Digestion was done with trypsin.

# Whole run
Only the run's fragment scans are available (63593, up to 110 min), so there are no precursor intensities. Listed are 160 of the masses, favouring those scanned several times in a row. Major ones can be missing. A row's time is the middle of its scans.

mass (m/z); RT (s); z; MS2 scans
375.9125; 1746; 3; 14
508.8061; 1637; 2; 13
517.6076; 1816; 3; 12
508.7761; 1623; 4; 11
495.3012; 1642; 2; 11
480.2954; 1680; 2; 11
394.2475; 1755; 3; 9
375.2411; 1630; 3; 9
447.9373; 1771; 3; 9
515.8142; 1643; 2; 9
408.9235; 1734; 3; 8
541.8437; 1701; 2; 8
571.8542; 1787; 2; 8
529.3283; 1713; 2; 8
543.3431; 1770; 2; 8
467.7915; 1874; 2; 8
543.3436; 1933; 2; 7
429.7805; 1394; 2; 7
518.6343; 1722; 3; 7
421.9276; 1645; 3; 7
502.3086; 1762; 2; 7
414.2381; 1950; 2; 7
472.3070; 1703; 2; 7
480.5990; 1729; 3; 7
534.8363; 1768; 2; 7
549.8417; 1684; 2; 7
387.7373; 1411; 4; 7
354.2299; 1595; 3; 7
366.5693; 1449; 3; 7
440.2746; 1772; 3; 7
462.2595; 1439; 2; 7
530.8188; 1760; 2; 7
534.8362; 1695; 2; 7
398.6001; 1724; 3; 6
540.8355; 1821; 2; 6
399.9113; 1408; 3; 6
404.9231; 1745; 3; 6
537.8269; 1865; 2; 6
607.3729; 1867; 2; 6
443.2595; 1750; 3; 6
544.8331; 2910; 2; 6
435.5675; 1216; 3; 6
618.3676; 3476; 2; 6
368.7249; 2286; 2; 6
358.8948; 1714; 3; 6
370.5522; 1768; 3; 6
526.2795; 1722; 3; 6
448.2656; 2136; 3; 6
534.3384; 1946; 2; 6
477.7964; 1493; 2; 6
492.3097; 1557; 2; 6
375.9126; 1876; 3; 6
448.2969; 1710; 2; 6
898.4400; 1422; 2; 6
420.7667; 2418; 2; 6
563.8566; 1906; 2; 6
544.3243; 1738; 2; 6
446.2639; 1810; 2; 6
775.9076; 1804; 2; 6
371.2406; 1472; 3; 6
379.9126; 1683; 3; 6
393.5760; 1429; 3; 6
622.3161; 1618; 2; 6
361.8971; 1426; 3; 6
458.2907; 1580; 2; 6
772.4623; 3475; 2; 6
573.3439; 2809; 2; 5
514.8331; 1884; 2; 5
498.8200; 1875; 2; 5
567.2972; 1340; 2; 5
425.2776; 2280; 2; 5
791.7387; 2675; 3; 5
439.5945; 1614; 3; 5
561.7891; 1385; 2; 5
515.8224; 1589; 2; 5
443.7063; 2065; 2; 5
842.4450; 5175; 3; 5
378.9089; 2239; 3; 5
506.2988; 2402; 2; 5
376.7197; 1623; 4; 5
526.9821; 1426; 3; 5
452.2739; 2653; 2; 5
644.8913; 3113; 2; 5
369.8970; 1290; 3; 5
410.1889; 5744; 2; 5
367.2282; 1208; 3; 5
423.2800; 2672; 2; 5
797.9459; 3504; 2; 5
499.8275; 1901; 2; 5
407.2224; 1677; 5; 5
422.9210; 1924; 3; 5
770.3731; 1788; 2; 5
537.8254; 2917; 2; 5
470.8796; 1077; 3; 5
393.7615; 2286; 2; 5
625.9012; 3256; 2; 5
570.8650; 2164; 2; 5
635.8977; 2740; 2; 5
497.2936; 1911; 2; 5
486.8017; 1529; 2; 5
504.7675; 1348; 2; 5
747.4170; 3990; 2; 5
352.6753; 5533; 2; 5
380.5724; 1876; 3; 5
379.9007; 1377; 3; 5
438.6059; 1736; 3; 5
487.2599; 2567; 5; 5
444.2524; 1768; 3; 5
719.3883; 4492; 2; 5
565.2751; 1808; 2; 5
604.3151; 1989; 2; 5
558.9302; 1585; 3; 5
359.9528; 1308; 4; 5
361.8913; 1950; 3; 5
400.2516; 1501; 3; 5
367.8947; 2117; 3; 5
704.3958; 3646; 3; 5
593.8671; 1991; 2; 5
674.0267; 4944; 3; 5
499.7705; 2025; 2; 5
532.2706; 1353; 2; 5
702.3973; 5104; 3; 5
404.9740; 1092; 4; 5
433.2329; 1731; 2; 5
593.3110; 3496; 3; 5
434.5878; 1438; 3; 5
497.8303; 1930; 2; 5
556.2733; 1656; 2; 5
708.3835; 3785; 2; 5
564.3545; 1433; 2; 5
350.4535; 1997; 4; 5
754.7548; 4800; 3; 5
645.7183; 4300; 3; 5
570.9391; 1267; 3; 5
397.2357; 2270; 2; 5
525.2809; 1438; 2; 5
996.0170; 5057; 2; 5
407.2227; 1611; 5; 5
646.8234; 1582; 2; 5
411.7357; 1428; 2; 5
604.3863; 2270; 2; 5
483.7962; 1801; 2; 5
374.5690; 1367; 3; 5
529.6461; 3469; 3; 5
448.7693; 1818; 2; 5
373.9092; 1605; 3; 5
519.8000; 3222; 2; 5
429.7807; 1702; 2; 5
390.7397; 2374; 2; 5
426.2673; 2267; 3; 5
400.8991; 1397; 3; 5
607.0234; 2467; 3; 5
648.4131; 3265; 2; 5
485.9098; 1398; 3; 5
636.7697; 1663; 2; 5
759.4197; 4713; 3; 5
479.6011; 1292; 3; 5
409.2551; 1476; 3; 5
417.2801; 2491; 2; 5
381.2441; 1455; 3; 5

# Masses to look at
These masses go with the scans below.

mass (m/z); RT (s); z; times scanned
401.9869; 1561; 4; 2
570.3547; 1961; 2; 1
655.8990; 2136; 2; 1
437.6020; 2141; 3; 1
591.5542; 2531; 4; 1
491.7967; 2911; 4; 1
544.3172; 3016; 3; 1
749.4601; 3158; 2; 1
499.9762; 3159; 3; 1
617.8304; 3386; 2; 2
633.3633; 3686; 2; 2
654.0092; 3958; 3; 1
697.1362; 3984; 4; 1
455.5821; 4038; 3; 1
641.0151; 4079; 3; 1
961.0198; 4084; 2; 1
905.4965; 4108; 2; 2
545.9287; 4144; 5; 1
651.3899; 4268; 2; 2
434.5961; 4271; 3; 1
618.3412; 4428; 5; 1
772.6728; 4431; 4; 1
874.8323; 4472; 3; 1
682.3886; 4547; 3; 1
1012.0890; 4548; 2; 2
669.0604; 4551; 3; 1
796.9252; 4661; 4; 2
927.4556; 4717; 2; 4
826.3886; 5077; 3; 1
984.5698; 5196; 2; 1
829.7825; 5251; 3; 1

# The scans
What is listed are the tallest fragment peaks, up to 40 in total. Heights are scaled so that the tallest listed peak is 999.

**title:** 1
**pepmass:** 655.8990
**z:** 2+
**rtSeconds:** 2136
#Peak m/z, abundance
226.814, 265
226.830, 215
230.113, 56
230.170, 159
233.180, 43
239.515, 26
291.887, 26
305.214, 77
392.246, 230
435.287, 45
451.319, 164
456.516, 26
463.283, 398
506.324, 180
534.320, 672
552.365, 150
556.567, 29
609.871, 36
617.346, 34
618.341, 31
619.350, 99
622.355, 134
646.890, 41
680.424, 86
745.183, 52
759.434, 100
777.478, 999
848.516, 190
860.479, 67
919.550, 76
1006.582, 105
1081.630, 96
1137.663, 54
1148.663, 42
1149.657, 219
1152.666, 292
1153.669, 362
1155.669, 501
Ions assigned: 451.32 = y1 | 552.37 = y2 | 680.42 = y4 | 777.48 = y5 | 848.52 = y6 | 919.55 = y7 | 392.25 = b1 | 463.28 = b2 | 534.32 = b3 | 759.43 = b6 | 860.48 = b7 | 435.29 = a2 | 506.32 = a3 | 646.89 = p-H2O^2 | 230.11 = GAT internal | 305.21 = intact tag
Top hit: (+304.21)-SAAPGATK(+304.21)
Probability: 99%

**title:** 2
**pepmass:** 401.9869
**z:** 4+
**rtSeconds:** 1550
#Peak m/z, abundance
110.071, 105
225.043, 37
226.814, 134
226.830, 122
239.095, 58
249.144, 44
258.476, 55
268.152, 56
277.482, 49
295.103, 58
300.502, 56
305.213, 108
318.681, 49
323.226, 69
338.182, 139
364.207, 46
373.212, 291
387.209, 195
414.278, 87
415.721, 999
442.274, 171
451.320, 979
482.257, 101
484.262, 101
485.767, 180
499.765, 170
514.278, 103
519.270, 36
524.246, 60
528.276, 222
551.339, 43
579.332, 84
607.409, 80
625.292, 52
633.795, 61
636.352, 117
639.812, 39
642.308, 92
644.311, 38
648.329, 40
Ions assigned: 451.32 = y1 | 607.41 = y3 | 442.27 = b1 | 579.33 = b2 | 636.35 = b3 | 318.68 = b3^2 | 387.21 = b4^2 | 258.48 = b4^3 | 415.72 = b5^2 | 277.48 = b5^3 | 499.77 = b7^2 | 528.28 = b8^2 | 519.27 = b8-H2O^2 | 414.28 = a1 | 551.34 = a2 | 110.07 = imm(H) | 305.21 = intact tag
Top hit: (+304.21)-HHGHGPAGVK(+304.21)
Probability: 99%

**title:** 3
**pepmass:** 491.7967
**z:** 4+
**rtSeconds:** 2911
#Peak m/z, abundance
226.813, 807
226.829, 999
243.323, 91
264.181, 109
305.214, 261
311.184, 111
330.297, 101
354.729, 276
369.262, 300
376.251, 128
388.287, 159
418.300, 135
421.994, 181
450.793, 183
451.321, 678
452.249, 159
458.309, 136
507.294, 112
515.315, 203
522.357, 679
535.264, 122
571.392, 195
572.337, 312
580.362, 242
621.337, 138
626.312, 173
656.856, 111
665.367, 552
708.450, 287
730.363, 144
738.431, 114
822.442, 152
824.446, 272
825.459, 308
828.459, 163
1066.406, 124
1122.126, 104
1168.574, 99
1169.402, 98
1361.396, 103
Ions assigned: 451.32 = y1 | 522.36 = y2 | 369.26 = b1^2 | 450.79 = b2^2 | 515.32 = b3^2 | 572.34 = b4^2 | 665.37 = b6^2 | 656.86 = b6-NH3^2 | 305.21 = intact tag
Top hit: (+304.21)-K(+304.21)YENEGIAK(+304.21)
Probability: 99%

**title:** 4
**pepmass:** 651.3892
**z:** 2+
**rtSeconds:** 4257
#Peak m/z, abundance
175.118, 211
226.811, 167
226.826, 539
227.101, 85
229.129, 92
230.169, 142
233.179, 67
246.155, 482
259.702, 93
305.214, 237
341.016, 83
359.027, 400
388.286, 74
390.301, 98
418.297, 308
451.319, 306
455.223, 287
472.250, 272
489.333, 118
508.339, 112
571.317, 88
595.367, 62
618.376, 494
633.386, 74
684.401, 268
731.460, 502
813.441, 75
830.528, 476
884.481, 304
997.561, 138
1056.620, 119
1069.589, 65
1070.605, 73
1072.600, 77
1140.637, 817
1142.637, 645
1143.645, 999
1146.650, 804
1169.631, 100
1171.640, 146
Ions assigned: 175.12 = y1 | 246.16 = y2 | 472.25 = y4 | 571.32 = y5 | 684.40 = y6 | 813.44 = y7 | 884.48 = y8 | 418.30 = b1 | 489.33 = b2 | 618.38 = b3 | 731.46 = b4 | 830.53 = b5 | 1056.62 = b7 | 229.13 = y2-NH3 | 455.22 = y4-NH3 | 390.30 = a1 | 305.21 = intact tag
Top hit: (+304.21)-LAELVPEAR
Probability: 99%

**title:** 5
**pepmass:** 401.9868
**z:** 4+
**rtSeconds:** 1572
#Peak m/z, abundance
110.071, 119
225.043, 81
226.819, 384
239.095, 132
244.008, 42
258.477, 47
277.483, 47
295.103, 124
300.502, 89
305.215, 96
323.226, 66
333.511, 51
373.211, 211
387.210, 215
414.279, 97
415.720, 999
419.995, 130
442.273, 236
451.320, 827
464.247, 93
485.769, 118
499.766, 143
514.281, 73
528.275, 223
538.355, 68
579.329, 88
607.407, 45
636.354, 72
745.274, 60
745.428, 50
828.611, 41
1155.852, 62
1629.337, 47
The same precursor as scan 2 and at about the same time. Shared peaks include scan 2's b4^2, b4^3, b5^2, b5^3, b7^2, b8^2, y1 and y3.
Ions assigned: 451.32 = y1 | 607.41 = y3 | 442.27 = b1 | 579.33 = b2 | 636.35 = b3 | 387.21 = b4^2 | 258.48 = b4^3 | 415.72 = b5^2 | 277.48 = b5^3 | 464.25 = b6^2 | 499.77 = b7^2 | 333.51 = b7^3 | 528.28 = b8^2 | 414.28 = a1 | 110.07 = imm(H) | 305.22 = intact tag
Top hit: (+304.21)-HHGHGPAGVK(+304.21)
Probability: 99%

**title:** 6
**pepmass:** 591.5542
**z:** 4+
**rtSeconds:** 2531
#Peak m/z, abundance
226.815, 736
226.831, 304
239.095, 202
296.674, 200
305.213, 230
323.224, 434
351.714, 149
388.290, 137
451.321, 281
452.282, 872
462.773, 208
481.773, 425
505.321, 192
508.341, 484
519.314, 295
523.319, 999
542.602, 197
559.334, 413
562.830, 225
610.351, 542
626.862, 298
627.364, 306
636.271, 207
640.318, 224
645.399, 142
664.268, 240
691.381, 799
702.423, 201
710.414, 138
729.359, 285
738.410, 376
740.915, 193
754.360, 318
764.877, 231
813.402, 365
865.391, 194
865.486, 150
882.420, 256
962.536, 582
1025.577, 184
Ions assigned: 451.32 = y1 | 508.34 = y2 | 645.40 = y3 | 702.42 = y4 | 351.71 = y4^2 | 865.49 = y5 | 962.54 = y6 | 481.77 = y6^2 | 729.36 = y10^2 | 764.88 = y11^2 | 813.40 = y12^2 | 542.60 = y12^3 | 452.28 = b1 | 523.32 = b2 | 610.35 = b3 | 738.41 = b4 | 710.41 = a4 | 664.27 = PADENH internal | 305.21 = intact tag
Top hit: (+304.21)-FASQPADENHPYGHGK(+304.21)
Probability: 99%

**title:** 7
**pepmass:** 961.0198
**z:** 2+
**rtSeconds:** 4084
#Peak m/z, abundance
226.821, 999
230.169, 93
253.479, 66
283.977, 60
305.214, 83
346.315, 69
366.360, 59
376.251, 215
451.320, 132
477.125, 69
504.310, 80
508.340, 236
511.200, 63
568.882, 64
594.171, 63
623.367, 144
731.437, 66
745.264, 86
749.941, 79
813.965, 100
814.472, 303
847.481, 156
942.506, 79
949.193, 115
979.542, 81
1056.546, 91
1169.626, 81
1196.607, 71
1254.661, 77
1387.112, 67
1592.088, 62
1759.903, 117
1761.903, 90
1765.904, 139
Ions assigned: 451.32 = y1 | 508.34 = y2 | 623.37 = y3 | 979.54 = y6 | 1254.66 = y8 | 376.25 = b1 | 504.31 = b2 | 942.51 = b5 | 1056.55 = b6 | 1169.63 = b7 | 847.48 = y5-H2O | 305.21 = intact tag
Top hit: (+304.21)-AQYFQNLEDGK(+304.21)
Probability: 99%

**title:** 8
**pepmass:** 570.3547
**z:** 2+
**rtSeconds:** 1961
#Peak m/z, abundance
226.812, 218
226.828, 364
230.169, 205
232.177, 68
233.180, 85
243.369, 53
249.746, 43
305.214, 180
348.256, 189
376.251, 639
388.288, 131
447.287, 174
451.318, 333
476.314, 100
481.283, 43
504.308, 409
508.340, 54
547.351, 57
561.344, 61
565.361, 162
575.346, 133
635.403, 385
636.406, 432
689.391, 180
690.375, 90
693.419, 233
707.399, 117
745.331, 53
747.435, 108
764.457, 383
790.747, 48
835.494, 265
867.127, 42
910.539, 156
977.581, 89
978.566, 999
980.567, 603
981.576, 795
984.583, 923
Ions assigned: 451.32 = y1 | 508.34 = y2 | 565.36 = y3 | 764.46 = y6 | 376.25 = b1 | 504.31 = b3 | 575.35 = b4 | 689.39 = b6 | 547.35 = y3-H2O | 747.44 = y6-NH3 | 348.26 = a1 | 476.31 = a3 | 561.34 = p-H2O^2 | 305.21 = intact tag
Top hit: (+304.21)-AGAAGGK(+304.21)
Probability: 60%
Could also be: (+304.21)-AGAGAGK(+304.21) [15%]

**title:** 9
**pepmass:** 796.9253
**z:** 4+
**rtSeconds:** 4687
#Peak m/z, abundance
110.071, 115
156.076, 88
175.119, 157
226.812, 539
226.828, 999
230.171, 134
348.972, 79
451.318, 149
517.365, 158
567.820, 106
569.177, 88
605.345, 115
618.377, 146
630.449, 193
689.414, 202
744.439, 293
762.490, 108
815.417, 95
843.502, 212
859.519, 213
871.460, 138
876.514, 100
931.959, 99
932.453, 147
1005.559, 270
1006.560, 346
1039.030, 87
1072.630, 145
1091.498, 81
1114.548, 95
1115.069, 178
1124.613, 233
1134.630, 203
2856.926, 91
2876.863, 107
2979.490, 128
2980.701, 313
Ions assigned: 175.12 = y1 | 744.44 = y6 | 843.50 = y7 | 1134.63 = y10 | 567.82 = y10^2 | 931.96 = y16^2 | 618.38 = b3 | 689.41 = b4 | 859.52 = b6 | 1072.63 = b8 | 605.35 = b9^2 | 110.07 = imm(H) | 932.45 = y16^2 iso1
Top hit: (+304.21)-EALALGVNHIDTSDFYGPHVTNQIIR
Probability: 90%

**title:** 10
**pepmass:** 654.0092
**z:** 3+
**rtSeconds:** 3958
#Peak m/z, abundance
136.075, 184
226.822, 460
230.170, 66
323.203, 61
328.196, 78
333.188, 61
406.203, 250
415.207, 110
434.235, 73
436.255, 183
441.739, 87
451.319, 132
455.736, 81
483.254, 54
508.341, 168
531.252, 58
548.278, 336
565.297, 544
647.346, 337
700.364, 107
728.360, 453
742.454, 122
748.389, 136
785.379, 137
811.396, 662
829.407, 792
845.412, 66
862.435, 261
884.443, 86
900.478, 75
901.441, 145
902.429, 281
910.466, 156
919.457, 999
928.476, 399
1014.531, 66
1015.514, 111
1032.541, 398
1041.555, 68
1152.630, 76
Ions assigned: 333.19 = y3 | 434.24 = y4 | 548.28 = y5 | 647.35 = y6 | 748.39 = y7 | 862.44 = y8 | 919.46 = y9 | 1032.54 = y10 | 436.26 = b1 | 565.30 = b2 | 728.36 = b3 | 829.41 = b4 | 928.48 = b5 | 1041.56 = b6 | 531.25 = y5-NH3 | 845.41 = y8-NH3 | 901.44 = y9-H2O | 902.43 = y9-NH3 | 1014.53 = y10-H2O | 1015.51 = y10-NH3 | 811.40 = b4-H2O | 910.47 = b5-H2O | 700.36 = a3 | 900.48 = a5 | 136.08 = imm(Y)
Top hit: (+304.21)-MEYTVIGNTVNTASR
Probability: 99%

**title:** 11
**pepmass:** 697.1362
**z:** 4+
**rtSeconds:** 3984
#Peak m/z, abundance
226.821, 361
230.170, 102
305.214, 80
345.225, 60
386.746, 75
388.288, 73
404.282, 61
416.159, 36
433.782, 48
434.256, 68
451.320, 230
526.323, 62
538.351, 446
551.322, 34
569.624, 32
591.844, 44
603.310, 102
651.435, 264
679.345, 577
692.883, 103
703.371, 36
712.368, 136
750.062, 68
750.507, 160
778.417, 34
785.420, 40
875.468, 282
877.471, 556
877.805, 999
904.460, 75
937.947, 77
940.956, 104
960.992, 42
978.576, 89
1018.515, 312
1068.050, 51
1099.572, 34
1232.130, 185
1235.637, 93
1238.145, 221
Ions assigned: 451.32 = y1 | 538.35 = y2 | 651.44 = y3 | 750.51 = y4 | 434.26 = b1 | 433.78 = b2^2 | 526.32 = b4^2 | 591.84 = b5^2 | 778.42 = b9^2 | 904.46 = b11^2 | 1018.52 = b13^2 | 1068.05 = b14^2 | 692.88 = p-NH3^4 | 305.21 = intact tag
Top hit: (+304.21)-EK(+304.21)GQMNTSAETIDVLSK(+304.21) with a sodium ion in place of a proton (+21.982 Da); the site is not settled
Probability: 90%

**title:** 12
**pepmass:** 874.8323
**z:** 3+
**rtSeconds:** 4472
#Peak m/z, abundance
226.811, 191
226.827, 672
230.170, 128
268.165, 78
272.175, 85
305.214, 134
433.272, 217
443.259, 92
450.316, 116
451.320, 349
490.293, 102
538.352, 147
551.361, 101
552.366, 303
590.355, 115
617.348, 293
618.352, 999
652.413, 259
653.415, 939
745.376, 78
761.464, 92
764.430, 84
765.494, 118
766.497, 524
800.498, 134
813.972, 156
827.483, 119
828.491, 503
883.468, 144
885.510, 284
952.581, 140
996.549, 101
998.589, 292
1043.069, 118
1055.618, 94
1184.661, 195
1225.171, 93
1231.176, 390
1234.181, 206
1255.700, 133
Ions assigned: 451.32 = y1 | 538.35 = y2 | 883.47 = y5 | 996.55 = y6 | 433.27 = b1 | 764.43 = b8^2 | 813.97 = b9^2 | 1043.07 = b13^2 | 305.21 = intact tag
Top hit: (+304.21)-QEIGSK(+304.21)FEVLTEDSK(+304.21)
Probability: 90%
Further peaks fit a co-eluting peptide: (+304.21)-QGQPIGLGEASNDTWITTK(+304.21), charge 3, m/z 875.48; its peaks: 490.29 = b2 | 552.37 = y2 | 618.35 = b3 | 653.42 = y3 | 766.50 = y4 | 828.49 = b5 | 885.51 = b6 | 952.58 = y5 | 998.59 = b7 | 1055.62 = b8 | 1184.66 = b9 | 1255.70 = b10

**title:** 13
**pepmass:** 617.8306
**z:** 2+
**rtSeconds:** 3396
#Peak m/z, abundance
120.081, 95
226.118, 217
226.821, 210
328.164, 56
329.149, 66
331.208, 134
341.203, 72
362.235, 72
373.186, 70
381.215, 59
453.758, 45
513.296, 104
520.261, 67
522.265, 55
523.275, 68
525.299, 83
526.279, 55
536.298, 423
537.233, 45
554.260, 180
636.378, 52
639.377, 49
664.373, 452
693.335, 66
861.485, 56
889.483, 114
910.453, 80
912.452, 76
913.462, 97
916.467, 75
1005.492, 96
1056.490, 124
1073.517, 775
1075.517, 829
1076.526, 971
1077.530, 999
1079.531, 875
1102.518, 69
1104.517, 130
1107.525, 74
Ions assigned: 329.15 = y2 | 554.26 = y4 | 362.24 = b1 | 525.30 = b2 | 453.76 = b5^2 | 537.23 = y4-NH3 | 693.34 = y5-NH3 | 664.37 = b3-NH3 | 381.22 = b4-NH3^2 | 889.48 = b5-NH3 | 120.08 = imm(F)
Top hit: (+304.21)-GYRPQFY
Probability: 95%

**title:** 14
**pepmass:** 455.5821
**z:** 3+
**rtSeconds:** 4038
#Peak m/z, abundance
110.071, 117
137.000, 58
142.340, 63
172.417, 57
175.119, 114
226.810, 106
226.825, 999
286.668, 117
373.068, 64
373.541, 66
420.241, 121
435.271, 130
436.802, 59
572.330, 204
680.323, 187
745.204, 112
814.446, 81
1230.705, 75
Ions assigned: 175.12 = y1 | 435.27 = y3 | 572.33 = y4 | 286.67 = y4^2 | 814.45 = y6 | 420.24 = b1 | 680.32 = b3 | 110.07 = imm(H)
Top hit: (+304.21)-DMELHFLR
Probability: 99%

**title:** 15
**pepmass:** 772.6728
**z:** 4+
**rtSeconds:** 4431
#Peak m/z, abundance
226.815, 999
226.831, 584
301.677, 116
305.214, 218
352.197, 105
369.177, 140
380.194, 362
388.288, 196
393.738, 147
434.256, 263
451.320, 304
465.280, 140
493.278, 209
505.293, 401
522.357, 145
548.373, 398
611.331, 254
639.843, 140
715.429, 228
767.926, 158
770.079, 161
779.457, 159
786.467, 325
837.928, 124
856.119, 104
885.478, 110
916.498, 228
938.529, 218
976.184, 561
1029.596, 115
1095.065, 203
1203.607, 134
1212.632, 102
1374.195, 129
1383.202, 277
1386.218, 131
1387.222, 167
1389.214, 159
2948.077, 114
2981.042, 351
Ions assigned: 451.32 = y1 | 522.36 = y2 | 779.46 = y8^2 | 916.50 = y10^2 | 611.33 = y10^3 | 1095.07 = y13^2 | 885.48 = y18^3 | 434.26 = b1 | 505.29 = b2 | 715.43 = b4 | 786.47 = b5 | 856.12 = b17^3 | 305.21 = intact tag
Top hit: (+304.21)-EAPLAIELDHDK(+304.21)VMNMQAK(+304.21) with a sodium ion in place of a proton (+21.982 Da); the site is not settled
Probability: 90%

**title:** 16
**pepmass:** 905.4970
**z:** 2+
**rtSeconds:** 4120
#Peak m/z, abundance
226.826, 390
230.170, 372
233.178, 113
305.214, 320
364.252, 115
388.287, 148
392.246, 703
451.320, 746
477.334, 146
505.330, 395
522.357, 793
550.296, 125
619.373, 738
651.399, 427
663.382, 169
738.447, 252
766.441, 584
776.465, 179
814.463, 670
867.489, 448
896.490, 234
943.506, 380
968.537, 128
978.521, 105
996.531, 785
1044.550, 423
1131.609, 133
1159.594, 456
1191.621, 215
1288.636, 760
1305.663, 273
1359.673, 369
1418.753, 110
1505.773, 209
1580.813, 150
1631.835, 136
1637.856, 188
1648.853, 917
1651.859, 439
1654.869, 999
Ions assigned: 451.32 = y1 | 522.36 = y2 | 651.40 = y3 | 814.46 = y4 | 943.51 = y5 | 1044.55 = y6 | 1191.62 = y7 | 1305.66 = y8 | 1418.75 = y9 | 392.25 = b1 | 505.33 = b2 | 619.37 = b3 | 766.44 = b4 | 867.49 = b5 | 996.53 = b6 | 1159.59 = b7 | 1288.64 = b8 | 1359.67 = b9 | 978.52 = b6-H2O | 364.25 = a1 | 477.33 = a2 | 738.45 = a4 | 968.54 = a6 | 896.49 = p-H2O^2 | 305.21 = intact tag
Top hit: (+304.21)-SLNFTEYEAK(+304.21)
Probability: 99%

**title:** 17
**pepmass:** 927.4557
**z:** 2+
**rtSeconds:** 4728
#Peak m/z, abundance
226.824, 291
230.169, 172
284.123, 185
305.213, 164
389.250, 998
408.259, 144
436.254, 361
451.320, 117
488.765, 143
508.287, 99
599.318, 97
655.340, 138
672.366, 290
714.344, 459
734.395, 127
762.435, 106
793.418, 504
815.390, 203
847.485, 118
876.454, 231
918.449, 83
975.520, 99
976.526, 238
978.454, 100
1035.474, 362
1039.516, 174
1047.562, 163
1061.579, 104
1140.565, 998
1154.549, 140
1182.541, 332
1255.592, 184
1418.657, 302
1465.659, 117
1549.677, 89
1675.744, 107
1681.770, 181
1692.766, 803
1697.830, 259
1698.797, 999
Ions assigned: 389.25 = y3 | 672.37 = y6 | 876.45 = y8 | 1039.52 = y9 | 1140.57 = y10 | 1255.59 = y11 | 1418.66 = y12 | 436.25 = b1 | 599.32 = b2 | 714.34 = b3 | 815.39 = b4 | 978.45 = b5 | 1035.47 = b6 | 1182.54 = b7 | 1465.66 = b10 | 655.34 = y6-NH3 | 408.26 = a1 | 1154.55 = a7 | 918.45 = p-H2O^2 | 284.12 = PAD internal | 305.21 = intact tag
Top hit: (+304.21)-MYDTYGFPADLTR
Probability: 99%

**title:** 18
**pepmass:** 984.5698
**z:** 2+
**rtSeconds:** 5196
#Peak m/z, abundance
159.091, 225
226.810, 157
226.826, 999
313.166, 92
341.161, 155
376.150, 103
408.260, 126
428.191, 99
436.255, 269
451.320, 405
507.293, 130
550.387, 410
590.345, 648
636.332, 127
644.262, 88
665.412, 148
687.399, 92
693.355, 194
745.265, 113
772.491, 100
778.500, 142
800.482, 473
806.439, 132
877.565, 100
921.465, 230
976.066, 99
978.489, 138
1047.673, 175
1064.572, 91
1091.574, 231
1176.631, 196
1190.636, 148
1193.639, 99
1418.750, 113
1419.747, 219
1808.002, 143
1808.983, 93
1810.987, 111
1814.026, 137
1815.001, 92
Ions assigned: 451.32 = y1 | 550.39 = y2 | 665.41 = y3 | 778.50 = y4 | 877.57 = y5 | 1047.67 = y7 | 436.26 = b1 | 507.29 = b2 | 636.33 = b3 | 693.36 = b4 | 806.44 = b5 | 921.47 = b6 | 978.49 = b7 | 1091.57 = b8 | 1190.64 = b9 | 1418.75 = b11 | 408.26 = a1 | 976.07 = p-NH3^2
Top hit: (+304.21)-MAEGIDGLVLDVK(+304.21)
Probability: 99%

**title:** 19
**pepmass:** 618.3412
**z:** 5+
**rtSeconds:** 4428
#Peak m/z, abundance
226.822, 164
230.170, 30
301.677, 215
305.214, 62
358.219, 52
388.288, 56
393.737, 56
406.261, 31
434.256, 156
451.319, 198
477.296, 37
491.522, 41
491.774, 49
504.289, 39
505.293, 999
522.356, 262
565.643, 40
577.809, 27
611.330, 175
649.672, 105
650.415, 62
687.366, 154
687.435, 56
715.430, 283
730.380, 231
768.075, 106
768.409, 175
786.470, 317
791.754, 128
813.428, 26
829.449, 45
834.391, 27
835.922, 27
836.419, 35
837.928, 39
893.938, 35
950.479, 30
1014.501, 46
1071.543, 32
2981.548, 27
Same neutral mass as scan 15, in a different charge state and at about the same time. Recurring here: scan 15's b1, b2, b4, b5, y1, y2 and y10^3.
Ions assigned: 451.32 = y1 | 522.36 = y2 | 650.42 = y3 | 565.64 = y9^3 | 611.33 = y10^3 | 649.67 = y11^3 | 687.37 = y12^3 | 730.38 = y13^3 | 768.08 = y14^3 | 791.75 = y15^3 | 829.45 = y16^3 | 434.26 = b1 | 505.29 = b2 | 715.43 = b4 | 786.47 = b5 | 813.43 = b16^3 | 406.26 = a1 | 477.30 = a2 | 687.44 = a4 | 305.21 = intact tag | 768.41 = y14^3 iso1
Top hit: (+304.21)-EAPLAIELDHDK(+304.21)VMNMQAK(+304.21) plus a sodium ion in place of a proton (+21.982 Da), site not determined
Probability: 90%

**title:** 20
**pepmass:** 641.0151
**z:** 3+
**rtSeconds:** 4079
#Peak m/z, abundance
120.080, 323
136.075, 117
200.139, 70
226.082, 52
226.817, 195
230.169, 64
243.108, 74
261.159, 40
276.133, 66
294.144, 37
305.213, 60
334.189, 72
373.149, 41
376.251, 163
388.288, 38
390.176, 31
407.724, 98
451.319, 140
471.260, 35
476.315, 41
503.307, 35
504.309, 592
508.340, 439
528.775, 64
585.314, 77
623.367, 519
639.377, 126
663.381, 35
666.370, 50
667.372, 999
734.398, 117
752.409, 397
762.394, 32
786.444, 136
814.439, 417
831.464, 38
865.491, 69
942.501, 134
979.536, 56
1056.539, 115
Same neutral mass as scan 7, in a different charge state and at about the same time. Shared peaks include that scan's b1, b2, b5, b6, y1, y2, y3 and y6.
Ions assigned: 451.32 = y1 | 508.34 = y2 | 623.37 = y3 | 752.41 = y4 | 865.49 = y5 | 979.54 = y6 | 376.25 = b1 | 504.31 = b2 | 667.37 = b3 | 814.44 = b4 | 942.50 = b5 | 1056.54 = b6 | 734.40 = y4-H2O | 476.32 = a2 | 639.38 = a3 | 786.44 = a4 | 243.11 = QN internal | 276.13 = FQ internal | 390.18 = FQN internal | 120.08 = imm(F) | 136.08 = imm(Y) | 305.21 = intact tag
Top hit: (+304.21)-AQYFQNLEDGK(+304.21)
Probability: 99%

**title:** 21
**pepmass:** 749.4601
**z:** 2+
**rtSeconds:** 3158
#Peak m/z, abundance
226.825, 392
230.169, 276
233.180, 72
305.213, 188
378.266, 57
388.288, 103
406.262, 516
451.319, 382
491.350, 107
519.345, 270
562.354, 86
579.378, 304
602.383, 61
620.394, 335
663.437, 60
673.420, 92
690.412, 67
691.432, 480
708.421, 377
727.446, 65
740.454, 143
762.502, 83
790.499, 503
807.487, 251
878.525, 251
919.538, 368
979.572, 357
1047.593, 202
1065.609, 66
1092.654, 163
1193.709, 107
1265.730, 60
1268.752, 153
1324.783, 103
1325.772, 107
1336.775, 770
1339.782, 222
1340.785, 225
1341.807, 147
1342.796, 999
Ions assigned: 451.32 = y1 | 579.38 = y2 | 708.42 = y3 | 807.49 = y4 | 878.53 = y5 | 979.57 = y6 | 1092.65 = y7 | 406.26 = b1 | 519.35 = b2 | 620.39 = b3 | 691.43 = b4 | 790.50 = b5 | 919.54 = b6 | 1047.59 = b7 | 562.35 = y2-NH3 | 690.41 = y3-H2O | 602.38 = b3-H2O | 673.42 = b4-H2O | 378.27 = a1 | 491.35 = a2 | 663.44 = a4 | 762.50 = a5 | 740.45 = p-H2O^2 | 305.21 = intact tag
Top hit: (+304.21)-TITAVEQK(+304.21)
Probability: 99%

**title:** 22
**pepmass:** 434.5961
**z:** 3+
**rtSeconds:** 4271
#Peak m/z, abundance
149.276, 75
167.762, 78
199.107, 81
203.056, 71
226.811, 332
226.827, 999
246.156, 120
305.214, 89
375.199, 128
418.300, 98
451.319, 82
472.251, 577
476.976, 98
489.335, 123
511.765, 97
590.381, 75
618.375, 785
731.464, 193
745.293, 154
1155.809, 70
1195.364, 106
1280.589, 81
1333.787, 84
The same neutral mass as scan 4, at another charge and at about the same time. Recurring here: that scan's b1, b2, b3, b4, y2 and y4.
Ions assigned: 246.16 = y2 | 375.20 = y3 | 472.25 = y4 | 418.30 = b1 | 489.34 = b2 | 618.38 = b3 | 731.46 = b4 | 590.38 = a3 | 305.21 = intact tag
Top hit: (+304.21)-LAELVPEAR
Probability: 99%

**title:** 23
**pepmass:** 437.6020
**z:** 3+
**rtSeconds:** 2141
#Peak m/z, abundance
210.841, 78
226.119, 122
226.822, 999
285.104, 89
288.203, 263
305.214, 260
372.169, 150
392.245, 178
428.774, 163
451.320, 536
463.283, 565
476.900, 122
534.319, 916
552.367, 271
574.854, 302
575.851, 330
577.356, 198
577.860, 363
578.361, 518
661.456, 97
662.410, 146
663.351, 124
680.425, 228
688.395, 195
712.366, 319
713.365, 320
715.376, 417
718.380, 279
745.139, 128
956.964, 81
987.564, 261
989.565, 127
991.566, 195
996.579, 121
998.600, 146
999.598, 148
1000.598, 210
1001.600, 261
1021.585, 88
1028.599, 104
The same neutral mass as scan 1, in a different charge state and at about the same time. Shared peaks include that scan's b1, b2, b3, y1, y2 and y4.
Ions assigned: 451.32 = y1 | 552.37 = y2 | 680.43 = y4 | 392.25 = b1 | 463.28 = b2 | 534.32 = b3 | 688.40 = b5 | 662.41 = y4-H2O | 226.12 = APG internal | 305.21 = intact tag
Top hit: (+304.21)-SAAPGATK(+304.21)
Probability: 99%

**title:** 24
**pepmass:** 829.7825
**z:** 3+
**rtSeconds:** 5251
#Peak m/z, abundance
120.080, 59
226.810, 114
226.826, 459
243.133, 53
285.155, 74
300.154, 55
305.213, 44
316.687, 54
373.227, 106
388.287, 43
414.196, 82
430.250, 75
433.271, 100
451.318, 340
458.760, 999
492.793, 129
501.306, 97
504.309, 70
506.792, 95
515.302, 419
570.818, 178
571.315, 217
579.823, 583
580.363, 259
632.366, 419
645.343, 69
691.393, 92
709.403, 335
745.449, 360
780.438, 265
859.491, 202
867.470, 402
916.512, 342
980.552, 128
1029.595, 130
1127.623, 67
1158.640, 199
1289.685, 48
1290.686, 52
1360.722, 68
Ions assigned: 451.32 = y1 | 580.36 = y2 | 709.40 = y3 | 780.44 = y4 | 867.47 = y5 | 980.55 = y6 | 1127.62 = y7 | 433.27 = b1 | 504.31 = b2 | 632.37 = b3 | 745.45 = b4 | 859.49 = b5 | 916.51 = b6 | 1029.60 = b7 | 1158.64 = b8 | 1289.69 = b9 | 1360.72 = b10 | 691.39 = y3-H2O | 243.13 = LE internal | 285.16 = ING internal | 300.15 = GLE internal | 414.20 = NGLE internal | 120.08 = imm(F) | 305.21 = intact tag | 1290.69 = b9 iso1
Top hit: (+304.21)-QAQINGLEMAFLSAEEK(+304.21)
Probability: 99%

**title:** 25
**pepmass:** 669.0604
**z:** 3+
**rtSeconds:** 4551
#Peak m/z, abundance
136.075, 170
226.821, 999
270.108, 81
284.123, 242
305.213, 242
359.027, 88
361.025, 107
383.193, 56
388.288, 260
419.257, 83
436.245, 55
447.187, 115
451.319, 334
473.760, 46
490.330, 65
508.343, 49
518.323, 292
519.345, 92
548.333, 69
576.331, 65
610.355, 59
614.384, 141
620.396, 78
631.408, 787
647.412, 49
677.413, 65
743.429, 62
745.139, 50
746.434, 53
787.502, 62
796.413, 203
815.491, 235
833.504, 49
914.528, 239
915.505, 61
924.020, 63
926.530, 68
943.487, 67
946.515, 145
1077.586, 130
Ions assigned: 451.32 = y1 | 548.33 = y2 | 815.49 = y5 | 419.26 = b2 | 518.32 = b3 | 631.41 = b4 | 914.53 = b7 | 1077.59 = b8 | 490.33 = a3 | 284.12 = PGE internal | 447.19 = PGEY internal | 136.08 = imm(Y) | 305.21 = intact tag
Top hit: (+304.21)-GGVIPGEYIPAVD(-18.01)K(+304.21)
Probability: 90%

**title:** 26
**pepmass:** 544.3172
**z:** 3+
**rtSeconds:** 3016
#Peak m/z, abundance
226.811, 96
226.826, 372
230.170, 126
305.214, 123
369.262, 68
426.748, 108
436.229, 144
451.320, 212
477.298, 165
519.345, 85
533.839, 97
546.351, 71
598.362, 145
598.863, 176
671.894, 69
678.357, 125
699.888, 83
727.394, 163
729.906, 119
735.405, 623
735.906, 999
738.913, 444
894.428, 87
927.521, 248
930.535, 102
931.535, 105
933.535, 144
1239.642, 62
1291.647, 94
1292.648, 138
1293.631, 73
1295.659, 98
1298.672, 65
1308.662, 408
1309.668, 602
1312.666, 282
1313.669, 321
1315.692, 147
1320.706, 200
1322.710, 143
Ions assigned: 436.23 = y3 | 678.36 = y5 | 894.43 = y7 | 369.26 = b1^2 | 477.30 = b3^2 | 533.84 = b4^2 | 598.36 = b5^2 | 671.89 = b6^2 | 305.21 = intact tag | 598.86 = b5^2 iso1
Top hit: (+304.21)-K(+304.21)SELEFNR
Probability: 90%

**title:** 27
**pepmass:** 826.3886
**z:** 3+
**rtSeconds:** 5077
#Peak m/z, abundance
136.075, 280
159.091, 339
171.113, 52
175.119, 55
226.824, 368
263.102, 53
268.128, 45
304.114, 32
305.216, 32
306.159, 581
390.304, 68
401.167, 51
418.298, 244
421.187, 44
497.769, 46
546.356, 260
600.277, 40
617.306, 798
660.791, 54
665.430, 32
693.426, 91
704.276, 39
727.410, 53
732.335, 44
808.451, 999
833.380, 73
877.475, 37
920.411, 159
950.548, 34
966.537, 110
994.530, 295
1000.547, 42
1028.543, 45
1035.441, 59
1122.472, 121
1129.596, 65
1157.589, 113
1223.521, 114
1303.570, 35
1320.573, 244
Ions assigned: 175.12 = y1 | 306.16 = y2 | 421.19 = y3 | 617.31 = y5 | 732.34 = y6 | 833.38 = y7 | 920.41 = y8 | 1035.44 = y9 | 1122.47 = y10 | 1223.52 = y11 | 1320.57 = y12 | 660.79 = y12^2 | 418.30 = b1 | 546.36 = b2 | 693.43 = b3 | 808.45 = b4 | 994.53 = b5 | 1157.59 = b6 | 600.28 = y5-NH3 | 390.30 = a1 | 665.43 = a3 | 966.54 = a5 | 1129.60 = a6 | 263.10 = FD internal | 304.11 = TSD internal | 401.17 = PTSD internal | 136.08 = imm(Y) | 159.09 = imm(W) | 305.22 = intact tag
Top hit: (+304.21)-IQFDWYPTSDSTDPVDMR
Probability: 99%

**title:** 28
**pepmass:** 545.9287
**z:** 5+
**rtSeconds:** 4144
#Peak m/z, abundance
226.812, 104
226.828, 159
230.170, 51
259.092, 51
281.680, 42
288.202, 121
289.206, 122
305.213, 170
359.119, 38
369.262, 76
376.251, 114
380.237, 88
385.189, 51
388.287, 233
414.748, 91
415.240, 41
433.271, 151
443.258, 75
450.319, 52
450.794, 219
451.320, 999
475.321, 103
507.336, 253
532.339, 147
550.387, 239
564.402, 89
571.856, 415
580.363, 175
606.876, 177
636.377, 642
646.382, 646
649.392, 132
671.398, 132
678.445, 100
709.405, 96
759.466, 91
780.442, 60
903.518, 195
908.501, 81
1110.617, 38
Ions assigned: 451.32 = y1 | 580.36 = y2 | 709.41 = y3 | 780.44 = y4 | 606.88 = y5^2 | 671.40 = y6^2 | 369.26 = b1^2 | 450.79 = b2^2 | 507.34 = b3^2 | 571.86 = b4^2 | 636.38 = b5^2 | 649.39 = b8^3 | 281.68 = y2-H2O^2 | 259.09 = EE internal | 305.21 = intact tag
Top hit: (+304.21)-K(+304.21)YIEEIEK(+304.21)AEEK(+304.21)
Probability: 99%

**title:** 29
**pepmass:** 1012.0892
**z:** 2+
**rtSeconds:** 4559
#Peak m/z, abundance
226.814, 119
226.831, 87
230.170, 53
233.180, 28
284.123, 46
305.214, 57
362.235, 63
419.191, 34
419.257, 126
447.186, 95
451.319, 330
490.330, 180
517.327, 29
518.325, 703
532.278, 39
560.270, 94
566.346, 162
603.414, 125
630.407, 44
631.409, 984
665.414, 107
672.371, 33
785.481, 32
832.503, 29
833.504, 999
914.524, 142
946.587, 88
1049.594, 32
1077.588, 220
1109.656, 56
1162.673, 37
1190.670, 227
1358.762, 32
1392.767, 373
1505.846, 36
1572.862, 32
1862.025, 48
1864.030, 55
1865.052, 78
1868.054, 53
Relative to scan 25, this peptide measures about 18.00 Da heavier. Recurring here: that scan's b2, b3, b4, b7, b8 and y1. Moved by the same mass: scan 25's y2 to 566.35, y5 to 833.50.
Ions assigned: 451.32 = y1 | 566.35 = y2 | 665.41 = y3 | 833.50 = y5 | 946.59 = y6 | 1109.66 = y7 | 1392.77 = y10 | 1505.85 = y11 | 362.24 = b1 | 419.26 = b2 | 518.33 = b3 | 631.41 = b4 | 785.48 = b6 | 914.52 = b7 | 1077.59 = b8 | 1190.67 = b9 | 1358.76 = b11 | 1572.86 = b13 | 490.33 = a3 | 603.41 = a4 | 1049.59 = a8 | 1162.67 = a9 | 284.12 = PGE internal | 447.19 = PGEY internal | 560.27 = PGEYI internal | 305.21 = intact tag
Top hit: (+304.21)-GGVIPGEYIPAVDK(+304.21)
Probability: 99%

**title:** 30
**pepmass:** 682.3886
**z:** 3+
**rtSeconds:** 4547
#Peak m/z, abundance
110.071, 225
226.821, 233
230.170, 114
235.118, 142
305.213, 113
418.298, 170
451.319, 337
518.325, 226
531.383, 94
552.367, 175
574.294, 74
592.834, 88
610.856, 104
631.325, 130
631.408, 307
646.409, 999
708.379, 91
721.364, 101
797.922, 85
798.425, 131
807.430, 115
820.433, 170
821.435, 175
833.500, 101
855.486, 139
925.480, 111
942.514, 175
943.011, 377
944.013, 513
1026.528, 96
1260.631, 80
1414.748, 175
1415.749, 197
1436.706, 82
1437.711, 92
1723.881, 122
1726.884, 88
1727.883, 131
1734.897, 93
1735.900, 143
Ions assigned: 451.32 = y1 | 833.50 = y5 | 1414.75 = y10 | 518.33 = b3 | 631.41 = b4 | 305.21 = intact tag | 1415.75 = y10 iso1
Top hit: (+304.21)-GGVIPGEYIPAVDK(+304.21) with a sodium ion in place of a proton (+21.982 Da); the site is not settled
Probability: 40%

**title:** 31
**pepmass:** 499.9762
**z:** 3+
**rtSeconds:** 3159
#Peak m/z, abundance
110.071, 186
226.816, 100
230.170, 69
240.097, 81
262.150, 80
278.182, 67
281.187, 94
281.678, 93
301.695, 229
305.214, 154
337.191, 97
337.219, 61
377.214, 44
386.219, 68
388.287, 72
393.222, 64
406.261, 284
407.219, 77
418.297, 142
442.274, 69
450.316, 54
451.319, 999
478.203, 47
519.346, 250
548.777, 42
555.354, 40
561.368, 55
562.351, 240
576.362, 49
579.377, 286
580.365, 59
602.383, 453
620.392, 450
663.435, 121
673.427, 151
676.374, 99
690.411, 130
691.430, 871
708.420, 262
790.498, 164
Same neutral mass as scan 21, at another charge and at about the same time. Recurring here: that scan's b1, b2, b3, b4, b5, y1, y2 and y3.
Ions assigned: 451.32 = y1 | 579.38 = y2 | 708.42 = y3 | 406.26 = b1 | 519.35 = b2 | 620.39 = b3 | 691.43 = b4 | 790.50 = b5 | 561.37 = y2-H2O | 562.35 = y2-NH3 | 281.68 = y2-NH3^2 | 690.41 = y3-H2O | 602.38 = b3-H2O | 663.44 = a4 | 305.21 = intact tag
Top hit: (+304.21)-TITAVEQK(+304.21)
Probability: 99%

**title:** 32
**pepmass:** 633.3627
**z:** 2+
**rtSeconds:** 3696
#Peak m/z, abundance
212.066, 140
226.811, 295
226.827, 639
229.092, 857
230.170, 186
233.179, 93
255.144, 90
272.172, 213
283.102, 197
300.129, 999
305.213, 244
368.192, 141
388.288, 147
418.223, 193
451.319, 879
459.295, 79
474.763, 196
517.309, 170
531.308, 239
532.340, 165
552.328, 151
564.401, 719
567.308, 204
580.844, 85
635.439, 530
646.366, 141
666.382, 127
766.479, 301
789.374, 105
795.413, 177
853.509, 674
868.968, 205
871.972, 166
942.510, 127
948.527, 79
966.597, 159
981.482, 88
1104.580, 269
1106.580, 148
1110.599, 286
Ions assigned: 451.32 = y1 | 564.40 = y2 | 635.44 = y3 | 766.48 = y4 | 853.51 = y5 | 966.60 = y6 | 229.09 = b2 | 300.13 = b3 | 212.07 = b2-NH3 | 283.10 = b3-NH3 | 305.21 = intact tag
Top hit: NNALSMALK(+304.21)
Probability: 99%

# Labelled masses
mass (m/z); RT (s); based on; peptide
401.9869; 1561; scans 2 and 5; (+304.21)-HHGHGPAGVK(+304.21)
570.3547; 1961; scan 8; (+304.21)-AGAAGGK(+304.21) (uncertain)
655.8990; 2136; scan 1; (+304.21)-SAAPGATK(+304.21)
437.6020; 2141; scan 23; (+304.21)-SAAPGATK(+304.21)
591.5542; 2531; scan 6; (+304.21)-FASQPADENHPYGHGK(+304.21)
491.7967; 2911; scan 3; (+304.21)-K(+304.21)YENEGIAK(+304.21)
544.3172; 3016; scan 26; (+304.21)-K(+304.21)SELEFNR
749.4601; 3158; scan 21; (+304.21)-TITAVEQK(+304.21)
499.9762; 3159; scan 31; (+304.21)-TITAVEQK(+304.21)
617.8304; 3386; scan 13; (+304.21)-GYRPQFY
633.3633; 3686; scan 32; NNALSMALK(+304.21)
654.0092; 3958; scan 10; (+304.21)-MEYTVIGNTVNTASR
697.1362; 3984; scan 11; (+304.21)-EK(+304.21)GQMNTSAETIDVLSK(+304.21) with a sodium ion in place of a proton (+21.982 Da) (unlocalised)
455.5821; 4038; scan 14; (+304.21)-DMELHFLR
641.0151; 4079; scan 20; (+304.21)-AQYFQNLEDGK(+304.21)
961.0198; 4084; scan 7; (+304.21)-AQYFQNLEDGK(+304.21)
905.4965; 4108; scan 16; (+304.21)-SLNFTEYEAK(+304.21)
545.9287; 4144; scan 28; (+304.21)-K(+304.21)YIEEIEK(+304.21)AEEK(+304.21)
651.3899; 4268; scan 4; (+304.21)-LAELVPEAR
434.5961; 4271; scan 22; (+304.21)-LAELVPEAR
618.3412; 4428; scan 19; (+304.21)-EAPLAIELDHDK(+304.21)VMNMQAK(+304.21), carrying a sodium ion in place of a proton (+21.982 Da) at an undetermined site
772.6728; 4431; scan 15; (+304.21)-EAPLAIELDHDK(+304.21)VMNMQAK(+304.21) plus a sodium ion in place of a proton (+21.982 Da), site not determined
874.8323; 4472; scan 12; (+304.21)-QEIGSK(+304.21)FEVLTEDSK(+304.21)
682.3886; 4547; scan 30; (+304.21)-GGVIPGEYIPAVDK(+304.21) plus a sodium ion in place of a proton (+21.982 Da), site not determined (only a guess)
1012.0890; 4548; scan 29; (+304.21)-GGVIPGEYIPAVDK(+304.21)
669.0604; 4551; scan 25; (+304.21)-GGVIPGEYIPAVD(-18.01)K(+304.21)
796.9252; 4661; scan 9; (+304.21)-EALALGVNHIDTSDFYGPHVTNQIIR
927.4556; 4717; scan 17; (+304.21)-MYDTYGFPADLTR
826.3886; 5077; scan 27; (+304.21)-IQFDWYPTSDSTDPVDMR
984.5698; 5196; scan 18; (+304.21)-MAEGIDGLVLDVK(+304.21)
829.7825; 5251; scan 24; (+304.21)-QAQINGLEMAFLSAEEK(+304.21)